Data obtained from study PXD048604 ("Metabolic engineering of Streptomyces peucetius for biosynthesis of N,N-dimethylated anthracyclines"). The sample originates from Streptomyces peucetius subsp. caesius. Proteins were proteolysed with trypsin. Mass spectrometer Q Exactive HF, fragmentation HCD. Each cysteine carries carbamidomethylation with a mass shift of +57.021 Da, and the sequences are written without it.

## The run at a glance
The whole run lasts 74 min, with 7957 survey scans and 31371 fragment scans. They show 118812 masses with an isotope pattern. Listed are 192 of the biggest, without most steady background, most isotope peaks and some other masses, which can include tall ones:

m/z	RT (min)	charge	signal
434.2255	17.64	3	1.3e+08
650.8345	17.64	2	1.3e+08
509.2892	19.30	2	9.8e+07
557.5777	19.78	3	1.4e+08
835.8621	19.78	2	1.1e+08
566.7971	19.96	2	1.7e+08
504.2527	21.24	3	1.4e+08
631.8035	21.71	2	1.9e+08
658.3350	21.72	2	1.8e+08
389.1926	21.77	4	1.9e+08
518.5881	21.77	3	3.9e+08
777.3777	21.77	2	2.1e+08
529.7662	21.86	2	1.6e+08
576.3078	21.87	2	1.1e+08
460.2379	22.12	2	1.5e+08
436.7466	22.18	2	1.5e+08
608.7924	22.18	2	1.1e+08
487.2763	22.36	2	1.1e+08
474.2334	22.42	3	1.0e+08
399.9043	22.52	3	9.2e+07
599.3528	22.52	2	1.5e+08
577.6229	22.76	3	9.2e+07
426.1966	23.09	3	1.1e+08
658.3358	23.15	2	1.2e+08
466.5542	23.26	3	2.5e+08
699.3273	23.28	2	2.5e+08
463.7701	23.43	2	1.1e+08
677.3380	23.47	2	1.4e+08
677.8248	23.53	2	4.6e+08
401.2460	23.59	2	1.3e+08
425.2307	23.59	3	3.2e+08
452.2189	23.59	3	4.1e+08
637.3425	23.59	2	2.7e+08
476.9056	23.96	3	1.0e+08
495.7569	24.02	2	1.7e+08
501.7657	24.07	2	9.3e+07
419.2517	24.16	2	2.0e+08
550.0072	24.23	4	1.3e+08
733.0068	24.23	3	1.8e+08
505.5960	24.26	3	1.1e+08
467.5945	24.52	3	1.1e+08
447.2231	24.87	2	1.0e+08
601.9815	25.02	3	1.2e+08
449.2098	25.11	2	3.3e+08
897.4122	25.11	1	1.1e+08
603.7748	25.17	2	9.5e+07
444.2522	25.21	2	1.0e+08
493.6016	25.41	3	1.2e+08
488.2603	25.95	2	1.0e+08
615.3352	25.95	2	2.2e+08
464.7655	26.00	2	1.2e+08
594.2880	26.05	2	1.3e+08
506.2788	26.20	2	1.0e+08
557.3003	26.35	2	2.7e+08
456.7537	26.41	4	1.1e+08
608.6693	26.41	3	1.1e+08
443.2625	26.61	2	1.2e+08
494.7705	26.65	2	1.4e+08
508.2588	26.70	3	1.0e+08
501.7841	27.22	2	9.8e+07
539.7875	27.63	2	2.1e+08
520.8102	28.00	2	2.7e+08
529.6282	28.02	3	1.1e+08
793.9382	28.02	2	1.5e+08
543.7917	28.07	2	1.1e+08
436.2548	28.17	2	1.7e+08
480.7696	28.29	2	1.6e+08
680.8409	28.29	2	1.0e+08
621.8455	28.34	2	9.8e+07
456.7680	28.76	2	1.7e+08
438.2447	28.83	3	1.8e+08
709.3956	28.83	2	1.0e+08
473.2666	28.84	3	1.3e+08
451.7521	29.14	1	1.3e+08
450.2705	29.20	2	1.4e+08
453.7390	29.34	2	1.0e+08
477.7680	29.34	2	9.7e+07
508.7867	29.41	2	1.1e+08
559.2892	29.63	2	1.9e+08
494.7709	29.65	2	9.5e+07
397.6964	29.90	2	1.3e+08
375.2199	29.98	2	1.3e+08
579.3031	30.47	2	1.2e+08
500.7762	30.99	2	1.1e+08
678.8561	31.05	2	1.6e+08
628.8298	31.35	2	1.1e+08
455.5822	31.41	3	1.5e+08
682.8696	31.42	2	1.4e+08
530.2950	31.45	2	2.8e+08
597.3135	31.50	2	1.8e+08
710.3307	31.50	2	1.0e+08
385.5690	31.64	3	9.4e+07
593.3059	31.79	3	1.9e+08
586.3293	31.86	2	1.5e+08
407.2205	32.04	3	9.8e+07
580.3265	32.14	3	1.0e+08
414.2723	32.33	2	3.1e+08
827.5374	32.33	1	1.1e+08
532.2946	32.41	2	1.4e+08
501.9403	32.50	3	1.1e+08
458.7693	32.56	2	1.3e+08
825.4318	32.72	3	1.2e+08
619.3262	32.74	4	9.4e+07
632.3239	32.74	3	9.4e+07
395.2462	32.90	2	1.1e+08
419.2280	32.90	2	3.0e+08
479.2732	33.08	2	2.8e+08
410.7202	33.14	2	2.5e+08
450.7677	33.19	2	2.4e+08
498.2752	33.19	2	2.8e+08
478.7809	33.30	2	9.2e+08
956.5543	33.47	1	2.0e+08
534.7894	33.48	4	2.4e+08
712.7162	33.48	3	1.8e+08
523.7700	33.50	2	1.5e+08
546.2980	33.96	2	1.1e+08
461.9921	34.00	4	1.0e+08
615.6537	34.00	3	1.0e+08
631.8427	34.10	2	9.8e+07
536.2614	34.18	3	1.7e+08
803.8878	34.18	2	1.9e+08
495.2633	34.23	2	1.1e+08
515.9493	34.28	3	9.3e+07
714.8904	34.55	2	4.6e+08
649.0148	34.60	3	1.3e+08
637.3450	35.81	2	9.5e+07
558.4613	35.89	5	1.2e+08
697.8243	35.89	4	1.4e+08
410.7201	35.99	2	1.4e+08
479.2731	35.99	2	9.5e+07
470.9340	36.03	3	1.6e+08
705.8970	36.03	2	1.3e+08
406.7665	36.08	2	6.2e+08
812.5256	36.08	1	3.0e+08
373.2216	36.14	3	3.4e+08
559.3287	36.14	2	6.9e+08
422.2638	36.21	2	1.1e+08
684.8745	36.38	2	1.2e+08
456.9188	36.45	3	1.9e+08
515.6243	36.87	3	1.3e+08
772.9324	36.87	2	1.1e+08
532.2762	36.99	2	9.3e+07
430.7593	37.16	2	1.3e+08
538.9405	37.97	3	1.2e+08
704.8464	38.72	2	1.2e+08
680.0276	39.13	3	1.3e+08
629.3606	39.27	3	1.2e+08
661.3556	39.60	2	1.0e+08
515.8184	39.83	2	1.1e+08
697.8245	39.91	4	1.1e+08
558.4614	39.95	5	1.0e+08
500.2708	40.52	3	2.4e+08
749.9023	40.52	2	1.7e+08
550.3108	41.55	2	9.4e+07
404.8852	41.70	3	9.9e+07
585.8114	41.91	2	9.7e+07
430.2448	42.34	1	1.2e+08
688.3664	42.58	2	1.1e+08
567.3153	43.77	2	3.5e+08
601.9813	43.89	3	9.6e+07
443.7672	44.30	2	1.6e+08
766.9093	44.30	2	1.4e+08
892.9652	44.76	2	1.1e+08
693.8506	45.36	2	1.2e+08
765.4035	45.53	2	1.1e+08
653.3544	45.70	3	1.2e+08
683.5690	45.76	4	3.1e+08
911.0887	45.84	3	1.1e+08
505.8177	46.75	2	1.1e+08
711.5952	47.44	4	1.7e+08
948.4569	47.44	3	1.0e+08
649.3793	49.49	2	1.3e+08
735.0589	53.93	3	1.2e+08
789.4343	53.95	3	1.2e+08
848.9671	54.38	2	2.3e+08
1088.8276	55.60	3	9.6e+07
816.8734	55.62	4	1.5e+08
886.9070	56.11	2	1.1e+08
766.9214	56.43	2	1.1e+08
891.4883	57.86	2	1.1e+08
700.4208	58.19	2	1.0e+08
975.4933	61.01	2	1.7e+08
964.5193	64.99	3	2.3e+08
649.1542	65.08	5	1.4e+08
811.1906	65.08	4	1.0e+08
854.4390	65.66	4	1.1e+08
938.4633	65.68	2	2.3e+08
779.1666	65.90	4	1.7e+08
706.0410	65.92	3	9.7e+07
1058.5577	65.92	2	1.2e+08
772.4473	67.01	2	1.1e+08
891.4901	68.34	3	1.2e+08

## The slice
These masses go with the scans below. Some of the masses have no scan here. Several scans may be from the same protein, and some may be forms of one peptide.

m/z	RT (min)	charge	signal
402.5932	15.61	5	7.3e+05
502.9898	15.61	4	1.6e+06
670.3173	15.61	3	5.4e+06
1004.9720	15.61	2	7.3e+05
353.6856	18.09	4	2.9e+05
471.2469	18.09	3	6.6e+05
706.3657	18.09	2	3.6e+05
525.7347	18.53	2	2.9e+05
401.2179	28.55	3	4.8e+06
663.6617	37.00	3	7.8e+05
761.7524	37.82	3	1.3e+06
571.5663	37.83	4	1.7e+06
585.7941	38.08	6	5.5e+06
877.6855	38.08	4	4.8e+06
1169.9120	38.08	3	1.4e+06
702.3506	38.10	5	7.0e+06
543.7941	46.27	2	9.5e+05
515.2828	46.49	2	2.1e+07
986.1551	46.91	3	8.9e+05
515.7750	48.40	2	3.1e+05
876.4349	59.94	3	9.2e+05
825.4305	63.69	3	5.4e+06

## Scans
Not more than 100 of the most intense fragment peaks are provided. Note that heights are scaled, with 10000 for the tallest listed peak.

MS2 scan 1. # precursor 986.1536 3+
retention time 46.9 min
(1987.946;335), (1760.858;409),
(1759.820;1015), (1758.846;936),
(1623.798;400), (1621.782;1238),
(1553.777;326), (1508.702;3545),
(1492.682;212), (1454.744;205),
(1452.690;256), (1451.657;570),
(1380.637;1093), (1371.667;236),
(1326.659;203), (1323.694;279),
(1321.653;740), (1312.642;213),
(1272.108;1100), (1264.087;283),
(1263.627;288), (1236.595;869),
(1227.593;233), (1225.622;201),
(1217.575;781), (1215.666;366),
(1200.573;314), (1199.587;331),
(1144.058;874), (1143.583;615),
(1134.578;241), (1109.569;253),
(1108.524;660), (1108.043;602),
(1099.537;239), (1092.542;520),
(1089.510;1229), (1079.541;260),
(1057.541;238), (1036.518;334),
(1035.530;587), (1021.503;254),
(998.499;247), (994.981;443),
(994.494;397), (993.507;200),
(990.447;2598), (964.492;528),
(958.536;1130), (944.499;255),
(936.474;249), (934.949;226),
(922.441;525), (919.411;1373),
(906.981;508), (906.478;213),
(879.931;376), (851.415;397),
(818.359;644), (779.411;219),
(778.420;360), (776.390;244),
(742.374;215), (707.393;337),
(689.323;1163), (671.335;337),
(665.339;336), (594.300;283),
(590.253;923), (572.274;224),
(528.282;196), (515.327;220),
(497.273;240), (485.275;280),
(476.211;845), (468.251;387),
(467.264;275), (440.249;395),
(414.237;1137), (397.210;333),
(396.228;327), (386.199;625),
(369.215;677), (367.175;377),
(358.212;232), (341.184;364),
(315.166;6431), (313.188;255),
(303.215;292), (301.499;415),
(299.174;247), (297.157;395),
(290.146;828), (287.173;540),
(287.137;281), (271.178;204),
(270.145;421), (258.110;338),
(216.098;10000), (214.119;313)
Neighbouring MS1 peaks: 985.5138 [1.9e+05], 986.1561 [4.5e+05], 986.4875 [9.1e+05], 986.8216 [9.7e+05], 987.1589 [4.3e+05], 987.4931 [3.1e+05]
Assigned peaks: 290.15 [y2 +DR], 476.21 [y4 +GE], 590.25 [y5 +N], 689.32 [y6 +V], 818.36 [y7 +E], 919.41 [y8 +T], 990.45 [y9 +A], 1089.51 [y10 +V], 1217.58 [y11 +Q], 1380.64 [y12 +Y], 1508.70 [y14 +GA], 1621.78 [y15 +I], 1758.85 [y16 +H], 879.93 [y16^2+], 1987.95 [y18 +TQ], 1079.54 [y20^2+ +GI], 1108.04 [y21^2+ +G], 1236.60 [y24^2+ +GEA], 1272.11 [y25^2+ +A], 1321.65 [y26^2+ +V], 216.10 [b2 +TN], 315.17 [b3 +V], 414.24 [b4 +V], 485.28 [b5 +A], 671.34 [b7 +GE], 742.37 [b8 +A], 1134.58 [b23^2+], 934.95 [y17-18^2+], 1099.54 [y21-17^2+], 1227.59 [y24-18^2+], 1312.64 [y26-18^2+], 297.16 [b3-18], 396.23 [b4-18], 397.21 [b4-17], 467.26 [b5-18], 468.25 [b5-17], 287.17 [a3], 214.12 [NV internal], 258.11 [AGE internal], 299.17 [QVA internal], 313.19 [NVV internal], 367.18 [TQH internal]
Matches:
1. TNVVAGEAGGITQHIGAYQVATEVNGEDR 99%

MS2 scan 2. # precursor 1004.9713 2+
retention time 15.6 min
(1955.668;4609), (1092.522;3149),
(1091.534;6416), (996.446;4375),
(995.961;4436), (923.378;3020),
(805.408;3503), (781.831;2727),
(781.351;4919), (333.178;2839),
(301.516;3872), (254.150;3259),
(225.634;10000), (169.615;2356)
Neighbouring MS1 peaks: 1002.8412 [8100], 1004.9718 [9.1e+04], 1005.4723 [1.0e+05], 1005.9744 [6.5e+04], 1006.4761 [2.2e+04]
Assigned peaks: 333.18 [y3 +DAK], 805.41 [y8], 1091.53 [y12], 781.35 [b8], 254.15 [b3-18], 995.96 [p-18^2+], 996.45 [p-17^2+]
Matches:
1. LSAAADDHHGASATGAKDDAK 60%

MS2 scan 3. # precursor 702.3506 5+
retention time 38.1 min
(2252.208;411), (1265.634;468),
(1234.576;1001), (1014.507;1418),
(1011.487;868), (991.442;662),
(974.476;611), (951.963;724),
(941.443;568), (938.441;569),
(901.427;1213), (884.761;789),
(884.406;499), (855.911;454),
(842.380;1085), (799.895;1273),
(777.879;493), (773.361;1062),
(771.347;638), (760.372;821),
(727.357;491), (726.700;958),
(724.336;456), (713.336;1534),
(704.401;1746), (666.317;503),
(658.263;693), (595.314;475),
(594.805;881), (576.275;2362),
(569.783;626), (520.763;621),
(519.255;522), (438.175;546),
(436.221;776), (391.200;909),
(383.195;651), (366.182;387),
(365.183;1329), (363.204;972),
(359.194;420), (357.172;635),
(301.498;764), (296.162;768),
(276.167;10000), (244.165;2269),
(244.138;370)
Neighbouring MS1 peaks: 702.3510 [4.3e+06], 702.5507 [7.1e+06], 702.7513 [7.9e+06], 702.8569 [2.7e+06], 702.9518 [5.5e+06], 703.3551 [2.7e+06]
Assigned peaks: 276.17 [y2 +TR], 391.20 [y3 +D], 519.26 [y5 +AG], 576.28 [y6 +G], 713.34 [y7 +H], 357.17 [y7^2+], 842.38 [y8 +E], 941.44 [y9 +V], 520.76 [y10^2+ +V], 726.70 [y20^3+], 951.96 [y17-18^2+], 296.16 [b3-18], 383.20 [b4-18], 1011.49 [b11-18], 366.18 [VEH internal]
Matches:
1. EALSAAADKGDTTVTVGVRPEHFDVVEHGAGDTR 90%

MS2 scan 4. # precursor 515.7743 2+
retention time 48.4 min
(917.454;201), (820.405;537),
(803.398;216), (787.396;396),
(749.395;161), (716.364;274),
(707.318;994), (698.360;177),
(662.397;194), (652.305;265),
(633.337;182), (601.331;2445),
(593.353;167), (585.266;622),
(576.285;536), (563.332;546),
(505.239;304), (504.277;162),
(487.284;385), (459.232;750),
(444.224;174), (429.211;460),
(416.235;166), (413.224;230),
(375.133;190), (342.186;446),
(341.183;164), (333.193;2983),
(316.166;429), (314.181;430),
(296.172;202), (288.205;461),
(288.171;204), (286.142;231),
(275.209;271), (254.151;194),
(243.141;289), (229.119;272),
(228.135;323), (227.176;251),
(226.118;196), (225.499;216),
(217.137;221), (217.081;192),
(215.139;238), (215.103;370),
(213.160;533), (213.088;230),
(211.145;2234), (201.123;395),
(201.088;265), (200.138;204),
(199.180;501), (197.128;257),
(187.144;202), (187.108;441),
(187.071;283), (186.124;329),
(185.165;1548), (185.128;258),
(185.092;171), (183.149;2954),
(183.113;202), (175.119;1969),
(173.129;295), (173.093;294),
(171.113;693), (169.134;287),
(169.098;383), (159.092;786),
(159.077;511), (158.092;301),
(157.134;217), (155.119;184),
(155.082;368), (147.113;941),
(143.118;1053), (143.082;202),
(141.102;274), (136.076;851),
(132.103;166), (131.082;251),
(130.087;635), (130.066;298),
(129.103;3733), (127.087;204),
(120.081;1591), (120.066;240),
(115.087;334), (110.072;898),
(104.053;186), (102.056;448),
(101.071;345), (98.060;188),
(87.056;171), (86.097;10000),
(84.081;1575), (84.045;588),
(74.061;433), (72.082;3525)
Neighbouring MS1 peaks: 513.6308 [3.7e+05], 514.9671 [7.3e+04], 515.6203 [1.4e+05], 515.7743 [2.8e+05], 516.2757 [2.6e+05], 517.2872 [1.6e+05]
Assigned peaks: 147.11 [y1 +K], 333.19 [y2 +W], 505.24 [y4 +GN[Deamidated]], 576.29 [y5 +A], 707.32 [y6 +M], 820.41 [y7 +L], 917.45 [y8 +P], 459.23 [y8^2+], 211.15 [b2 +IP], 698.36 [b7], 129.10 [y1-18], 130.09 [y1-17], 316.17 [y2-17], 183.15 [a2], 342.19 [PLM internal], 375.13 [MAGN[Deamidated] internal], 413.22 [PLMA internal], 84.08 [imm. K-17], 86.10 [imm. L/I], 104.05 [imm. M], 159.09 [imm. W]
Matches:
1. IPLMAGN[Deamidated]WK 98%

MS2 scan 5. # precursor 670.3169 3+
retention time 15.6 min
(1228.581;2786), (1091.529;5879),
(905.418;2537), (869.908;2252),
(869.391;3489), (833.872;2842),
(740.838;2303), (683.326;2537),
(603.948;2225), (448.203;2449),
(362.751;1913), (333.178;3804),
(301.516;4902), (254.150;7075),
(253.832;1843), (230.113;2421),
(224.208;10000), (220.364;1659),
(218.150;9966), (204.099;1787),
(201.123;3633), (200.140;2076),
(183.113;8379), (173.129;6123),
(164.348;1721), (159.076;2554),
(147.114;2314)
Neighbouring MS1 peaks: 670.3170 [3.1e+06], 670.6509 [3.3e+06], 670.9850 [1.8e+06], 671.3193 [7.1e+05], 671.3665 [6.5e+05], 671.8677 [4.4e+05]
Assigned peaks: 147.11 [y1 +K], 218.15 [y2 +A], 333.18 [y3 +D], 448.20 [y4 +D], 1091.53 [y12], 1228.58 [y13 +H], 683.33 [y14^2+ +H], 740.84 [y15^2+ +D], 833.87 [y17^2+ +AD], 869.39 [y18^2+ +A], 201.12 [b2 +LS], 200.14 [y2-18], 183.11 [b2-18], 254.15 [b3-18], 173.13 [a2], 159.08 [SA internal], 230.11 [SAA internal]
Matches:
1. LSAAADDHHGASATGAKDDAK 99%

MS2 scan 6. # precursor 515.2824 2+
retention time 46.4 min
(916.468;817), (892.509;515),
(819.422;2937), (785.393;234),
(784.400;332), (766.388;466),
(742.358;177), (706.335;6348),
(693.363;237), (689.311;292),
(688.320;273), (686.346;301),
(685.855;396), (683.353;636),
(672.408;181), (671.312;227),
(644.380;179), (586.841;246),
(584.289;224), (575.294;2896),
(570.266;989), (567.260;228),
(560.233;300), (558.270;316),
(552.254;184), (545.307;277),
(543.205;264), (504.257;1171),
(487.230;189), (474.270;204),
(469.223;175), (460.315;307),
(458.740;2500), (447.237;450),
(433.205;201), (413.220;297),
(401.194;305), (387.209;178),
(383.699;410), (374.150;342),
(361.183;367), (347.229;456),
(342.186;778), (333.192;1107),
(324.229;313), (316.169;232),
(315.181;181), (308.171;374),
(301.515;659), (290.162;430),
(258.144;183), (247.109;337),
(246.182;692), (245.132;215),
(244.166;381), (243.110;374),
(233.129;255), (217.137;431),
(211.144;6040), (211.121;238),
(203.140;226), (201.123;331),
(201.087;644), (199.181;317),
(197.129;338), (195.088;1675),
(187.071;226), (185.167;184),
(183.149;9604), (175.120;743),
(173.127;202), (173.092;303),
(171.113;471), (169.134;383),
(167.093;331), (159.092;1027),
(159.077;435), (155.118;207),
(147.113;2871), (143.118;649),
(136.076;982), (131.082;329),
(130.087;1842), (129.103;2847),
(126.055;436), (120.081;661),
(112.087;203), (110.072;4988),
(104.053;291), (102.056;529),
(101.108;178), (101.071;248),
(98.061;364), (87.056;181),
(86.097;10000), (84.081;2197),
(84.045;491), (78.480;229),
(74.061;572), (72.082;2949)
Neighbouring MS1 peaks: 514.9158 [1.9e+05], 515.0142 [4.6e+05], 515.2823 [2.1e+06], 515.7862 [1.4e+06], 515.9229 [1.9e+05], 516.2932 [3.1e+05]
Against scan 4, this peptide measures about 0.98 Da lighter. The peaks in common include that scan's b2, y1 and y2. Moved by the same mass: scan 4's y4 to 504.26, y5 to 575.29, y6 to 706.34, y7 to 819.42, y8 to 916.47.
Assigned peaks: 147.11 [y1 +K], 333.19 [y2 +W], 447.24 [y3 +N], 504.26 [y4 +G], 575.29 [y5 +A], 706.34 [y6 +M], 819.42 [y7 +L], 916.47 [y8 +P], 458.74 [y8^2+], 211.14 [b2 +IP], 324.23 [b3 +L], 129.10 [y1-18], 130.09 [y1-17], 315.18 [y2-18], 316.17 [y2-17], 487.23 [y4-17], 558.27 [y5-17], 689.31 [y6-17], 183.15 [a2], 217.14 [LM-28 internal], 243.11 [AGN internal], 245.13 [LM internal], 342.19 [PLM internal], 374.15 [MAGN internal], 413.22 [PLMA internal], 584.29 [PLMAGN internal], 84.08 [imm. K-17], 86.10 [imm. L/I], 87.06 [imm. N], 101.11 [imm. K], 104.05 [imm. M], 159.09 [imm. W]
Matches:
1. IPLMAGNWK 99%

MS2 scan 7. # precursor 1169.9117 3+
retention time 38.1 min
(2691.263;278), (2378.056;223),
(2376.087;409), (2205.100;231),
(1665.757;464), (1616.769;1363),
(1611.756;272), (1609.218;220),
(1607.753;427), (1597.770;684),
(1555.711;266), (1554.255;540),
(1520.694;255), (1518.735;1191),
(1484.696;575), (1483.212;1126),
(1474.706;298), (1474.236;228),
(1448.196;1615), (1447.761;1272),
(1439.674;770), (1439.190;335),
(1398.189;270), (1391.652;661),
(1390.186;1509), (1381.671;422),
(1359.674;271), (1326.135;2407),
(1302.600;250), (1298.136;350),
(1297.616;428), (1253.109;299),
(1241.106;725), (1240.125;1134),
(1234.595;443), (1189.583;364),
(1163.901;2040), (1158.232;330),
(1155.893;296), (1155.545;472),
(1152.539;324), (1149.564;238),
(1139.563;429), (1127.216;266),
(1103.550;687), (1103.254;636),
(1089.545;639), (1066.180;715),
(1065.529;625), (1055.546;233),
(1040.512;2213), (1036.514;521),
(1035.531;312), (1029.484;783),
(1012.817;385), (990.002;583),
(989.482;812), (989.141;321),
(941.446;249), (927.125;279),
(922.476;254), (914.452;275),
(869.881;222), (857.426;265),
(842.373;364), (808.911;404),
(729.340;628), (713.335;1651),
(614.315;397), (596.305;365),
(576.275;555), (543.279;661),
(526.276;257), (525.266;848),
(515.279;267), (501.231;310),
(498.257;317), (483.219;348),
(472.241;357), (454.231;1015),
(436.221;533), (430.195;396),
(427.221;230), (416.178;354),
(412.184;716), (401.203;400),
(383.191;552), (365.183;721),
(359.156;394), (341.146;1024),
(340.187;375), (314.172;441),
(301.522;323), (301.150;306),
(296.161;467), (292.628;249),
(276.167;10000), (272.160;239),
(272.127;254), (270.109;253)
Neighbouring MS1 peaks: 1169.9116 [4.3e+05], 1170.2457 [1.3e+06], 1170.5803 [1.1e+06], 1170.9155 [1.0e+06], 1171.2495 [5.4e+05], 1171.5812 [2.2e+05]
Same neutral mass as scan 3, in a different charge state and at about the same time. Shared peaks include that scan's y2, y6, y7, y8 and y9.
Assigned peaks: 276.17 [y2 +TR], 576.28 [y6], 713.34 [y7 +H], 842.37 [y8 +E], 941.45 [y9 +V], 1040.51 [y10 +V], 1155.55 [y11 +D], 1302.60 [y12 +F], 1439.67 [y13 +H], 1665.76 [y15 +PE], 989.48 [y18^2+ +GVR], 1089.55 [y20^2+ +TV], 1189.58 [y22^2+ +TV], 1240.13 [y23^2+ +T], 1297.62 [y24^2+ +D], 1326.14 [y25^2+ +G], 1390.19 [y26^2+ +K], 1483.21 [y28^2+ +AD], 1518.74 [y29^2+ +A], 1554.26 [y30^2+ +A], 1597.77 [y31^2+ +S], 314.17 [b3 +EAL], 401.20 [b4 +S], 472.24 [b5 +A], 543.28 [b6 +A], 614.32 [b7 +A], 729.34 [b8 +D], 857.43 [b9 +K], 914.45 [b10 +G], 1029.48 [b11 +D], 1103.55 [b22^2+], 1234.60 [b24^2+ +FD], 1398.19 [b27^2+ +VVE], 1616.77 [b32^2+], 1381.67 [y26-17^2+], 1439.19 [y27-17^2+], 1474.24 [y28-18^2+], 1474.71 [y28-17^2+], 296.16 [b3-18], 383.19 [b4-18], 454.23 [b5-18], 525.27 [b6-18], 596.31 [b7-18], 1607.75 [b32-18^2+], 515.28 [a6], 1163.90 [p-18^3+], 272.16 [ALS internal], 301.15 [DKG internal], 416.18 [DKGD internal]
Matches:
1. EALSAAADKGDTTVTVGVRPEHFDVVEHGAGDTR 99%

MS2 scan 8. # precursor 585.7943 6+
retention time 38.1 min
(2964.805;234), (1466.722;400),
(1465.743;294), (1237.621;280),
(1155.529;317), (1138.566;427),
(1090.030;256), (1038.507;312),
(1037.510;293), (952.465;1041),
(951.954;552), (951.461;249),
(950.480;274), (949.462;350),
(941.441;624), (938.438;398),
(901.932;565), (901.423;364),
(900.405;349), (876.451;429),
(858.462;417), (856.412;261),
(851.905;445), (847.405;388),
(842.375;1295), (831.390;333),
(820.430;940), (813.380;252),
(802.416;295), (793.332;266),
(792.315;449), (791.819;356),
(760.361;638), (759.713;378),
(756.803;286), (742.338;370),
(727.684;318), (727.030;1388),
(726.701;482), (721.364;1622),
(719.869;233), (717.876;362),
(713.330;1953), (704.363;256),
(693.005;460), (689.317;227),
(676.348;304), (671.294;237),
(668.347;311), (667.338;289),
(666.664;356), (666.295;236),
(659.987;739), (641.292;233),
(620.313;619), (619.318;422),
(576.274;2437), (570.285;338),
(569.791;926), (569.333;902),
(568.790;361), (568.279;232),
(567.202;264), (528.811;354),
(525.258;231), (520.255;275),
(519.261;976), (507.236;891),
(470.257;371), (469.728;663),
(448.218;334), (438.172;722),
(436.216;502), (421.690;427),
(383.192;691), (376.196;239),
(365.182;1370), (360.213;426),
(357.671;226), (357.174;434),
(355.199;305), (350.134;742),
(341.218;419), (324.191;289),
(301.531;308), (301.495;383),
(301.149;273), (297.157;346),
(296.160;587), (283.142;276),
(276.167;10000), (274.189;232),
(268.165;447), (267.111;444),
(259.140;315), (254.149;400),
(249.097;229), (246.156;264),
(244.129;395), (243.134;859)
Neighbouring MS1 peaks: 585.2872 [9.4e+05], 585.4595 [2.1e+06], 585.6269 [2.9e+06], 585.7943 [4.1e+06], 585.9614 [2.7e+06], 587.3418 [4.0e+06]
Assigned peaks: 276.17 [y2 +TR], 448.22 [y4 +GD], 519.26 [y5 +A], 576.27 [y6 +G], 713.33 [y7 +H], 357.17 [y7^2+], 842.38 [y8 +E], 421.69 [y8^2+], 941.44 [y9 +V], 1155.53 [y11 +DV], 659.99 [y18^3+], 693.01 [y19^3+ +V], 726.70 [y20^3+ +T], 759.71 [y21^3+ +V], 856.41 [b25^3+], 1466.72 [b28^2+ +VEH], 259.14 [y2-17], 951.95 [y17-18^2+], 952.47 [y17-17^2+], 296.16 [b3-18], 383.19 [b4-18], 525.26 [b6-18], 244.13 [DK internal], 301.15 [DKG internal], 727.03 [y20^3+ isotope]
Matches:
1. EALSAAADKGDTTVTVGVRPEHFDVVEHGAGDTR selected as M+2 90%

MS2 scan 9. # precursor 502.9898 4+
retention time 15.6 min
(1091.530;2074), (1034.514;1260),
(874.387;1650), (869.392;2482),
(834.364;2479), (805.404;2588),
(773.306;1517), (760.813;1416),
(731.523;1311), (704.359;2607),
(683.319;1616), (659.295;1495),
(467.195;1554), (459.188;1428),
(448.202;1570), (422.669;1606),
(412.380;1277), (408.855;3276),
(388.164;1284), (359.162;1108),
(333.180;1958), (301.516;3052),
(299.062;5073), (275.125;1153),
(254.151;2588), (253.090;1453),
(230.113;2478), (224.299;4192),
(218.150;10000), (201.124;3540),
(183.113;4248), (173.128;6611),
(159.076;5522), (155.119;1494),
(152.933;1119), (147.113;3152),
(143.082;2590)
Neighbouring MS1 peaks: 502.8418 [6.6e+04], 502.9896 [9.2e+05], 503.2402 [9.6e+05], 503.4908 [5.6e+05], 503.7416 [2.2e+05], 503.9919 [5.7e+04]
The same neutral mass as scan 5, in a different charge state and at about the same time. Shared peaks include scan 5's b2, y1, y2, y3, y4, y12, y14^2+ and y18^2+.
Assigned peaks: 147.11 [y1 +K], 218.15 [y2 +A], 333.18 [y3 +D], 448.20 [y4 +D], 704.36 [y7 +GAK], 805.40 [y8 +T], 1034.51 [y11 +ASA], 1091.53 [y12 +G], 683.32 [y14^2+ +HH], 869.39 [y18^2+], 201.12 [b2 +LS], 183.11 [b2-18], 254.15 [b3-18], 173.13 [a2], 143.08 [AA internal], 159.08 [SA internal], 230.11 [SAA internal], 275.13 [HH internal]
Matches:
1. LSAAADDHHGASATGAKDDAK 99%

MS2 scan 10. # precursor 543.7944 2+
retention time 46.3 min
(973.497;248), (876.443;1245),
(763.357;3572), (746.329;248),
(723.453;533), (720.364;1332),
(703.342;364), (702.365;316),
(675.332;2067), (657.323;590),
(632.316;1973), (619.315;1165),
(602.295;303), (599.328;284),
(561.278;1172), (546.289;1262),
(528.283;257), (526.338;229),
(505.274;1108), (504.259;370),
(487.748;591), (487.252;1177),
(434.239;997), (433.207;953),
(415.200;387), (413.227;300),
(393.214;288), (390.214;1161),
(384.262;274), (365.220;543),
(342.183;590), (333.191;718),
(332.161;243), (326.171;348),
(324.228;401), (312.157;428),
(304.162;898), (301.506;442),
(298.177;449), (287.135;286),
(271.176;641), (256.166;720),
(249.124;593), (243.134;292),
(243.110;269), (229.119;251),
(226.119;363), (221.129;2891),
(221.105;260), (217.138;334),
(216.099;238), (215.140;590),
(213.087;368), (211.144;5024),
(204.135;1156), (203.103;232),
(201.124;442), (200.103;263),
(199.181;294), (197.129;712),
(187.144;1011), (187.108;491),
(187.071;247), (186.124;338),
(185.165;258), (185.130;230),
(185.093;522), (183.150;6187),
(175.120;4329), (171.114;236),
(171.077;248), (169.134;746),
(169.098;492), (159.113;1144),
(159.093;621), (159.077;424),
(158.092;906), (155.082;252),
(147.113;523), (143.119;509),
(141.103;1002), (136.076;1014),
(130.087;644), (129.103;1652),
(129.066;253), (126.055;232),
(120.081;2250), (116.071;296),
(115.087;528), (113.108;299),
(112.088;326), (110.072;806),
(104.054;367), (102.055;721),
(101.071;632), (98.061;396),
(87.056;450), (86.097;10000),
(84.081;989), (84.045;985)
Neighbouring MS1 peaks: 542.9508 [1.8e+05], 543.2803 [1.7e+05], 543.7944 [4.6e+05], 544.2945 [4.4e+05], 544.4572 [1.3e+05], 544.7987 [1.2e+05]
Assigned peaks: none made
Matches: no peptide assigned

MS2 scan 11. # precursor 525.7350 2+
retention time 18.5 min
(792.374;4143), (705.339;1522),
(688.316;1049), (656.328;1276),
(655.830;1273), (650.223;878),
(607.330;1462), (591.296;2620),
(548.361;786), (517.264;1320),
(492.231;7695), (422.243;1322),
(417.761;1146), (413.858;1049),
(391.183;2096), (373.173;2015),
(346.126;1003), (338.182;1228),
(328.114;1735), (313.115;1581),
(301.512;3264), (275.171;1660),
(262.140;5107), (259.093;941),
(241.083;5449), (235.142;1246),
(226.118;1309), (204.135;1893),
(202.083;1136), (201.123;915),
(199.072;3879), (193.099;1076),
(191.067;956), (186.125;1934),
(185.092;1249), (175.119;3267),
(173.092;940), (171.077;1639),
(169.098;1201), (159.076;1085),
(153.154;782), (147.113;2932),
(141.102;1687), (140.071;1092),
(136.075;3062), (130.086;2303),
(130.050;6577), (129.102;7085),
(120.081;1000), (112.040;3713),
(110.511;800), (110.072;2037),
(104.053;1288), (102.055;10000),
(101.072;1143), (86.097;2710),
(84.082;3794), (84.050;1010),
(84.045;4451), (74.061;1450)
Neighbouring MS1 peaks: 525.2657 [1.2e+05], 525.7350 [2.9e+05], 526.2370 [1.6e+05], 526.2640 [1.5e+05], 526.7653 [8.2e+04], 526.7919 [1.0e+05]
Assigned peaks: 147.11 [y1 +K], 262.14 [y2 +D], 391.18 [y3 +E], 492.23 [y4 +T], 591.30 [y5 +V], 705.34 [y6 +N], 792.37 [y7 +S], 130.05 [b1 +[Acetyl]-S], 259.09 [b2 +E], 346.13 [b3 +S], 129.10 [y1-18], 130.09 [y1-17], 373.17 [y3-18], 688.32 [y6-17], 241.08 [b2-18], 328.11 [b3-18], 102.06 [a1], 201.12 [VT internal], 202.08 [SN internal], 74.06 [imm. T], 84.05 [imm. E-18], 84.08 [imm. K-17]
Matches:
1. [Acetyl]-SESNVTEDK 99%

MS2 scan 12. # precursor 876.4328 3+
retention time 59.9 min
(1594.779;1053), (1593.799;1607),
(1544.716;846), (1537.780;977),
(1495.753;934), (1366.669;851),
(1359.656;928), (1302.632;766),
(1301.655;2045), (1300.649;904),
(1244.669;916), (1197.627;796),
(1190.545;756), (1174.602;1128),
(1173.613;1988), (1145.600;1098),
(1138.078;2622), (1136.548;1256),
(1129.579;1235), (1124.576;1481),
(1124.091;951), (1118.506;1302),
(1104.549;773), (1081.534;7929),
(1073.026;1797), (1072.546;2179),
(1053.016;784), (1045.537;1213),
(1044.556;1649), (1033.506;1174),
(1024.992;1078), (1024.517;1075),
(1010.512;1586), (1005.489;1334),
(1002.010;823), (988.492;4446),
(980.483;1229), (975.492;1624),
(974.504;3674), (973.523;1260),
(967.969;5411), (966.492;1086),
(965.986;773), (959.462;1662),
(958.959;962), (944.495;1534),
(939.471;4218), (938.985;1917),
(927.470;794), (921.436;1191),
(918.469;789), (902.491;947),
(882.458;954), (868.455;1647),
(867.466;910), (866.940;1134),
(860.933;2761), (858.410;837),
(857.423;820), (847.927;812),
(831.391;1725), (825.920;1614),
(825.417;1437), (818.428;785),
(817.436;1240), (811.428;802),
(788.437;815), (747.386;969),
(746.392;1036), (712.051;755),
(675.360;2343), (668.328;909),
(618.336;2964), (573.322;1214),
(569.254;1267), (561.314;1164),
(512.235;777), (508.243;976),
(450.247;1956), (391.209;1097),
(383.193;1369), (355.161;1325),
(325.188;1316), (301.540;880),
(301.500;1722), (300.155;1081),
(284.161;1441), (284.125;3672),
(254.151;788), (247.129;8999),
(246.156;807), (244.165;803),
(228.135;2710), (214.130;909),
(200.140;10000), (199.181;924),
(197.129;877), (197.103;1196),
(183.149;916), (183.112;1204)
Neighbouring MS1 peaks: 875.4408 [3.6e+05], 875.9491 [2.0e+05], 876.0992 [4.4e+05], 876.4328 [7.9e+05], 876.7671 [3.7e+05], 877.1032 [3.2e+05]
Assigned peaks: none made
Matches: none found

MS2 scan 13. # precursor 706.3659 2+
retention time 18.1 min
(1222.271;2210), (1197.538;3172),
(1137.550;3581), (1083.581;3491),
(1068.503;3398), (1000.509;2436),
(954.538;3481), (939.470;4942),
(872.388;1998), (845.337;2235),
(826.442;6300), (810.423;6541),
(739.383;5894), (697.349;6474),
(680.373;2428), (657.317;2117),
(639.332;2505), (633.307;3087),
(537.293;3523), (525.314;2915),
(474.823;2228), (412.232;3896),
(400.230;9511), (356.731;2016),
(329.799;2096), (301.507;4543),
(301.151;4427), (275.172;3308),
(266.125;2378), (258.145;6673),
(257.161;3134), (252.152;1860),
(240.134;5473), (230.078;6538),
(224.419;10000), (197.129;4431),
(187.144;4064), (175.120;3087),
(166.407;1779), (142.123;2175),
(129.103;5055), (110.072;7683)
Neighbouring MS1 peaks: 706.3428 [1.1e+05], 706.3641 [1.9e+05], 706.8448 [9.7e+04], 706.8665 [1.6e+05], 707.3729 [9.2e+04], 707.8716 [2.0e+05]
Assigned peaks: 275.17 [y2 +QK], 412.23 [y3 +H], 525.31 [y4 +I], 826.44 [y7 +ATE], 954.54 [y8 +K], 1083.58 [y9 +E], 230.08 [b3 +GGD], 657.32 [b7], 1000.51 [b10 +TEI], 1137.55 [b11 +H], 633.31 [b12^2+ +Q], 129.10 [y1-18], 257.16 [y2-18], 258.15 [y2-17], 697.35 [p-18^2+], 110.07 [imm. H]
Matches:
1. GGDVEKATEIHQK 99%
Apparently also in the isolation window: ITEEEATTHPQR, charge 2, m/z 706.35; its peaks: 175.12 [y1], 400.23 [y3], 537.29 [y4], 739.38 [y6], 810.42 [y7], 939.47 [y8], 1068.50 [y9]

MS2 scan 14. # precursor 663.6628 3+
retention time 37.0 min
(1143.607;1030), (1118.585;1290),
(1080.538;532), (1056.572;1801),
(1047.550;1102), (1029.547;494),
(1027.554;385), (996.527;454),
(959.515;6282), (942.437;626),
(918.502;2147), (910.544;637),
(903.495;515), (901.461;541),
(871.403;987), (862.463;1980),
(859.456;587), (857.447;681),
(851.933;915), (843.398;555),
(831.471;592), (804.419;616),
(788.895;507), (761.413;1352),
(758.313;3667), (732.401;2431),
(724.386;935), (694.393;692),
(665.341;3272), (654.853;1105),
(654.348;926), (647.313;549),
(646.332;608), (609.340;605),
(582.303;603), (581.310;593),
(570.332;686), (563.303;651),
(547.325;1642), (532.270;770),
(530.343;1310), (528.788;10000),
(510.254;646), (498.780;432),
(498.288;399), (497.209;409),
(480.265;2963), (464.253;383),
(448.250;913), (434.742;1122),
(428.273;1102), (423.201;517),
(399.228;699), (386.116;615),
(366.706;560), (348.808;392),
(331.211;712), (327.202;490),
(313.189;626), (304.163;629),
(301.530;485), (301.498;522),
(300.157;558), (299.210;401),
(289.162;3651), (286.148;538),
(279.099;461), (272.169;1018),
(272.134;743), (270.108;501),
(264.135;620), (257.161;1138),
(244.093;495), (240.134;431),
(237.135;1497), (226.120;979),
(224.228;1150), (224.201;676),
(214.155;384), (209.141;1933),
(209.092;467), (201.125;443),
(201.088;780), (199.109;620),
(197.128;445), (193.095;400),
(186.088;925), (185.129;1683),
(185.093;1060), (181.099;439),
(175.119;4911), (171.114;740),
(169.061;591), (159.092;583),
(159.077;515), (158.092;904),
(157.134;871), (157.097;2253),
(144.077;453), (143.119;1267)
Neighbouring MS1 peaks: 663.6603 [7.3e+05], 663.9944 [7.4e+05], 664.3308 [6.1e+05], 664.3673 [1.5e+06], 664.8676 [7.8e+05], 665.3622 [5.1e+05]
Assigned peaks: 175.12 [y1 +R], 331.21 [y3 +GV], 530.34 [y5 +AK], 732.40 [y7 +SD], 366.71 [y7^2+], 831.47 [y8 +V], 918.50 [y9 +S], 1047.55 [y10 +E], 1118.59 [y11 +A], 237.14 [b2 +HV], 423.20 [b4 +DA], 758.31 [b7 +GYD], 871.40 [b8 +I], 942.44 [b9 +A], 158.09 [y1-17], 257.16 [y2-17], 1029.55 [y10-18], 665.34 [y13-17^2+], 209.14 [a2], 843.40 [a8], 244.09 [DAG internal], 300.16 [DIA internal]
Matches:
1. HVDAGYDIAESVSDAKGVR 99%

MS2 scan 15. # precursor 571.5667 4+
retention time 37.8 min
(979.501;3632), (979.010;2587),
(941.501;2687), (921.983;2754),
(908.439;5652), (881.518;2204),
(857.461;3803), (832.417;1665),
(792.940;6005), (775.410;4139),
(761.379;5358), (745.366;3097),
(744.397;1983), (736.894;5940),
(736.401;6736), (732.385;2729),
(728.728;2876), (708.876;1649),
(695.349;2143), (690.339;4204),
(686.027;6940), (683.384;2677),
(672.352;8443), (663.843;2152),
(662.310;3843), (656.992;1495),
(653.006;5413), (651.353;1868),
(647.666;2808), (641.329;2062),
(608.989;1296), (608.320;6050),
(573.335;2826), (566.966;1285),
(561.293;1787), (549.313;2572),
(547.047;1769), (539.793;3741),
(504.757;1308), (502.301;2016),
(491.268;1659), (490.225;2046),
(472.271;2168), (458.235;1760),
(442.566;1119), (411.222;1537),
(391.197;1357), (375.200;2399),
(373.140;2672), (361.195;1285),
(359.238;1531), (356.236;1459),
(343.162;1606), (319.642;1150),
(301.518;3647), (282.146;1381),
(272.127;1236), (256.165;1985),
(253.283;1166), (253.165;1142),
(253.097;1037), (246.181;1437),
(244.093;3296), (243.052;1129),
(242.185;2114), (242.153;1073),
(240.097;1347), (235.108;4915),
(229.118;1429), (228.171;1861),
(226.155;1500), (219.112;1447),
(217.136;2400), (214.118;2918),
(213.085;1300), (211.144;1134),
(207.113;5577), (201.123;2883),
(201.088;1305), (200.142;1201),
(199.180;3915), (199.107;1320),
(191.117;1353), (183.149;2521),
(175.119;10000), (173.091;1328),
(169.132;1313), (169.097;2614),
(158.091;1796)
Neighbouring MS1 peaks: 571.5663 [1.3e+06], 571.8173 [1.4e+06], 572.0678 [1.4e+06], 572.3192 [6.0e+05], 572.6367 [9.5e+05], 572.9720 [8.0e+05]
Assigned peaks: 175.12 [y1 +R], 549.31 [y4 +FLN], 775.41 [y6 +PE], 539.79 [y8^2+ +FR], 608.32 [y9^2+ +H], 672.35 [y10^2+ +Q], 736.40 [y11^2+ +K], 491.27 [y11^3+], 792.94 [y12^2+ +L], 857.46 [y13^2+ +E], 921.98 [y14^2+ +E], 979.01 [y15^2+ +N], 653.01 [y15^3+], 686.03 [y16^3+ +V], 728.73 [y17^3+ +K], 228.17 [b2 +VK], 941.50 [b15^2+], 158.09 [y1-17], 663.84 [y10-17^2+], 211.14 [b2-17], 343.16 [VNE internal], 375.20 [FLN internal]
Matches:
1. VKVNEELKQHFRPEFLNR 99%

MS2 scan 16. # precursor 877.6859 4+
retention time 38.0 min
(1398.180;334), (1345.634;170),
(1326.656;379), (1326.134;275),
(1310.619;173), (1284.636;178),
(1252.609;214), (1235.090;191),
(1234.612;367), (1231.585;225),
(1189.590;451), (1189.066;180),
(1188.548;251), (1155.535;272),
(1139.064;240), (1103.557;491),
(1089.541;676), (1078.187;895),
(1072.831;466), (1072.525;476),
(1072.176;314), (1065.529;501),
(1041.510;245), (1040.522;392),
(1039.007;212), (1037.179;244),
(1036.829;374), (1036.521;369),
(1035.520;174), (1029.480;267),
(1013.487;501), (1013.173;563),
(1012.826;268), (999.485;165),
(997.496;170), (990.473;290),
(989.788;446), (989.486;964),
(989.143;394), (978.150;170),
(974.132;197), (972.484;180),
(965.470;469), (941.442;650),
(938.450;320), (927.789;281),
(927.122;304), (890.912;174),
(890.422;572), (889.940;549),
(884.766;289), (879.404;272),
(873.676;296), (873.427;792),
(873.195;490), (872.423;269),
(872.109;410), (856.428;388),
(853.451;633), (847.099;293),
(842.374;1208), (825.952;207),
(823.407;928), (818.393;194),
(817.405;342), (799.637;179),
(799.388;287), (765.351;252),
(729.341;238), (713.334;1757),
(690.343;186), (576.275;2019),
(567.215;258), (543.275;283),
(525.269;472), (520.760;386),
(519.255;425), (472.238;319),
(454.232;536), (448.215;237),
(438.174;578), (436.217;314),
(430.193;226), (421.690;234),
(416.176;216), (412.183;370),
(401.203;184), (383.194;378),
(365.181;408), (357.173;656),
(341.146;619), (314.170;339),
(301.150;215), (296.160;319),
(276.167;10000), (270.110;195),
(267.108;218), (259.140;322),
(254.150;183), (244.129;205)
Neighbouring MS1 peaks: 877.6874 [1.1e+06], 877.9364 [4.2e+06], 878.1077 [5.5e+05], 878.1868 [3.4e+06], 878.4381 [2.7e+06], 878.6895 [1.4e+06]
The same neutral mass as scan 7, in a different charge state and at about the same time. The peaks in common include scan 7's y8, y9, y10, y11, y18^2+, y20^2+, y22^2+ and y25^2+.
Assigned peaks: 276.17 [y2 +TR], 448.22 [y4 +GD], 519.26 [y5 +A], 576.28 [y6 +G], 713.33 [y7 +H], 357.17 [y7^2+], 842.37 [y8 +E], 421.69 [y8^2+], 941.44 [y9 +V], 1040.52 [y10 +V], 520.76 [y10^2+], 1155.54 [y11 +D], 989.49 [y18^2+], 1039.01 [y19^2+ +V], 1089.54 [y20^2+ +T], 1139.06 [y21^2+ +V], 1189.59 [y22^2+ +T], 1326.13 [y25^2+ +GDT], 927.12 [y26^3+ +K], 965.47 [y27^3+ +D], 989.14 [y28^3+ +A], 1012.83 [y29^3+ +A], 1036.52 [y30^3+ +A], 1065.53 [y31^3+ +S], 799.39 [y31^4+], 314.17 [b3 +EAL], 401.20 [b4 +S], 472.24 [b5 +A], 543.28 [b6 +A], 729.34 [b8 +AD], 1029.48 [b11 +KGD], 1231.59 [b13 +TT], 690.34 [b21^3+], 1103.56 [b22^2+ +H], 1234.61 [b24^2+ +FD], 823.41 [b24^3+], 856.43 [b25^3+ +V], 1398.18 [b27^2+ +VE], 978.15 [b28^3+ +H], 1078.19 [b32^3+], 259.14 [y2-17], 296.16 [b3-18], 383.19 [b4-18], 454.23 [b5-18], 525.27 [b6-18], 873.20 [p-18^4+], 873.43 [p-17^4+], 244.13 [DK internal], 267.11 [EH internal], 301.15 [DKG internal], 416.18 [DKGD internal], 799.64 [y31^4+ isotope], 873.68 [p-17^4+ isotope]
Matches:
1. EALSAAADKGDTTVTVGVRPEHFDVVEHGAGDTR 99%

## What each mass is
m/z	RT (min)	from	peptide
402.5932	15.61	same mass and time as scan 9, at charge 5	LSAAADDHHGASATGAKDDAK
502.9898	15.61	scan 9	LSAAADDHHGASATGAKDDAK
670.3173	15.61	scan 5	LSAAADDHHGASATGAKDDAK
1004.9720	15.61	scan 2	LSAAADDHHGASATGAKDDAK (uncertain)
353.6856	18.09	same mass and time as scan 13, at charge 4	GGDVEKATEIHQK
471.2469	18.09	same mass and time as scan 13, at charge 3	GGDVEKATEIHQK
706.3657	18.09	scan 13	GGDVEKATEIHQK
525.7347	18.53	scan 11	[Acetyl]-SESNVTEDK
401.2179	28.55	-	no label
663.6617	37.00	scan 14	HVDAGYDIAESVSDAKGVR
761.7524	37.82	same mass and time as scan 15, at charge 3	VKVNEELKQHFRPEFLNR
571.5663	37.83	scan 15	VKVNEELKQHFRPEFLNR
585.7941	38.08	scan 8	EALSAAADKGDTTVTVGVRPEHFDVVEHGAGDTR selected as M+2
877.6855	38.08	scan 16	EALSAAADKGDTTVTVGVRPEHFDVVEHGAGDTR
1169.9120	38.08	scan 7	EALSAAADKGDTTVTVGVRPEHFDVVEHGAGDTR
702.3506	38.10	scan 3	EALSAAADKGDTTVTVGVRPEHFDVVEHGAGDTR
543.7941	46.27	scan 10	no label
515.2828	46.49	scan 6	IPLMAGNWK
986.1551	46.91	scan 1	TNVVAGEAGGITQHIGAYQVATEVNGEDR
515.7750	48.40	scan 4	IPLMAGN[Deamidated]WK
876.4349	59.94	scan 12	no label
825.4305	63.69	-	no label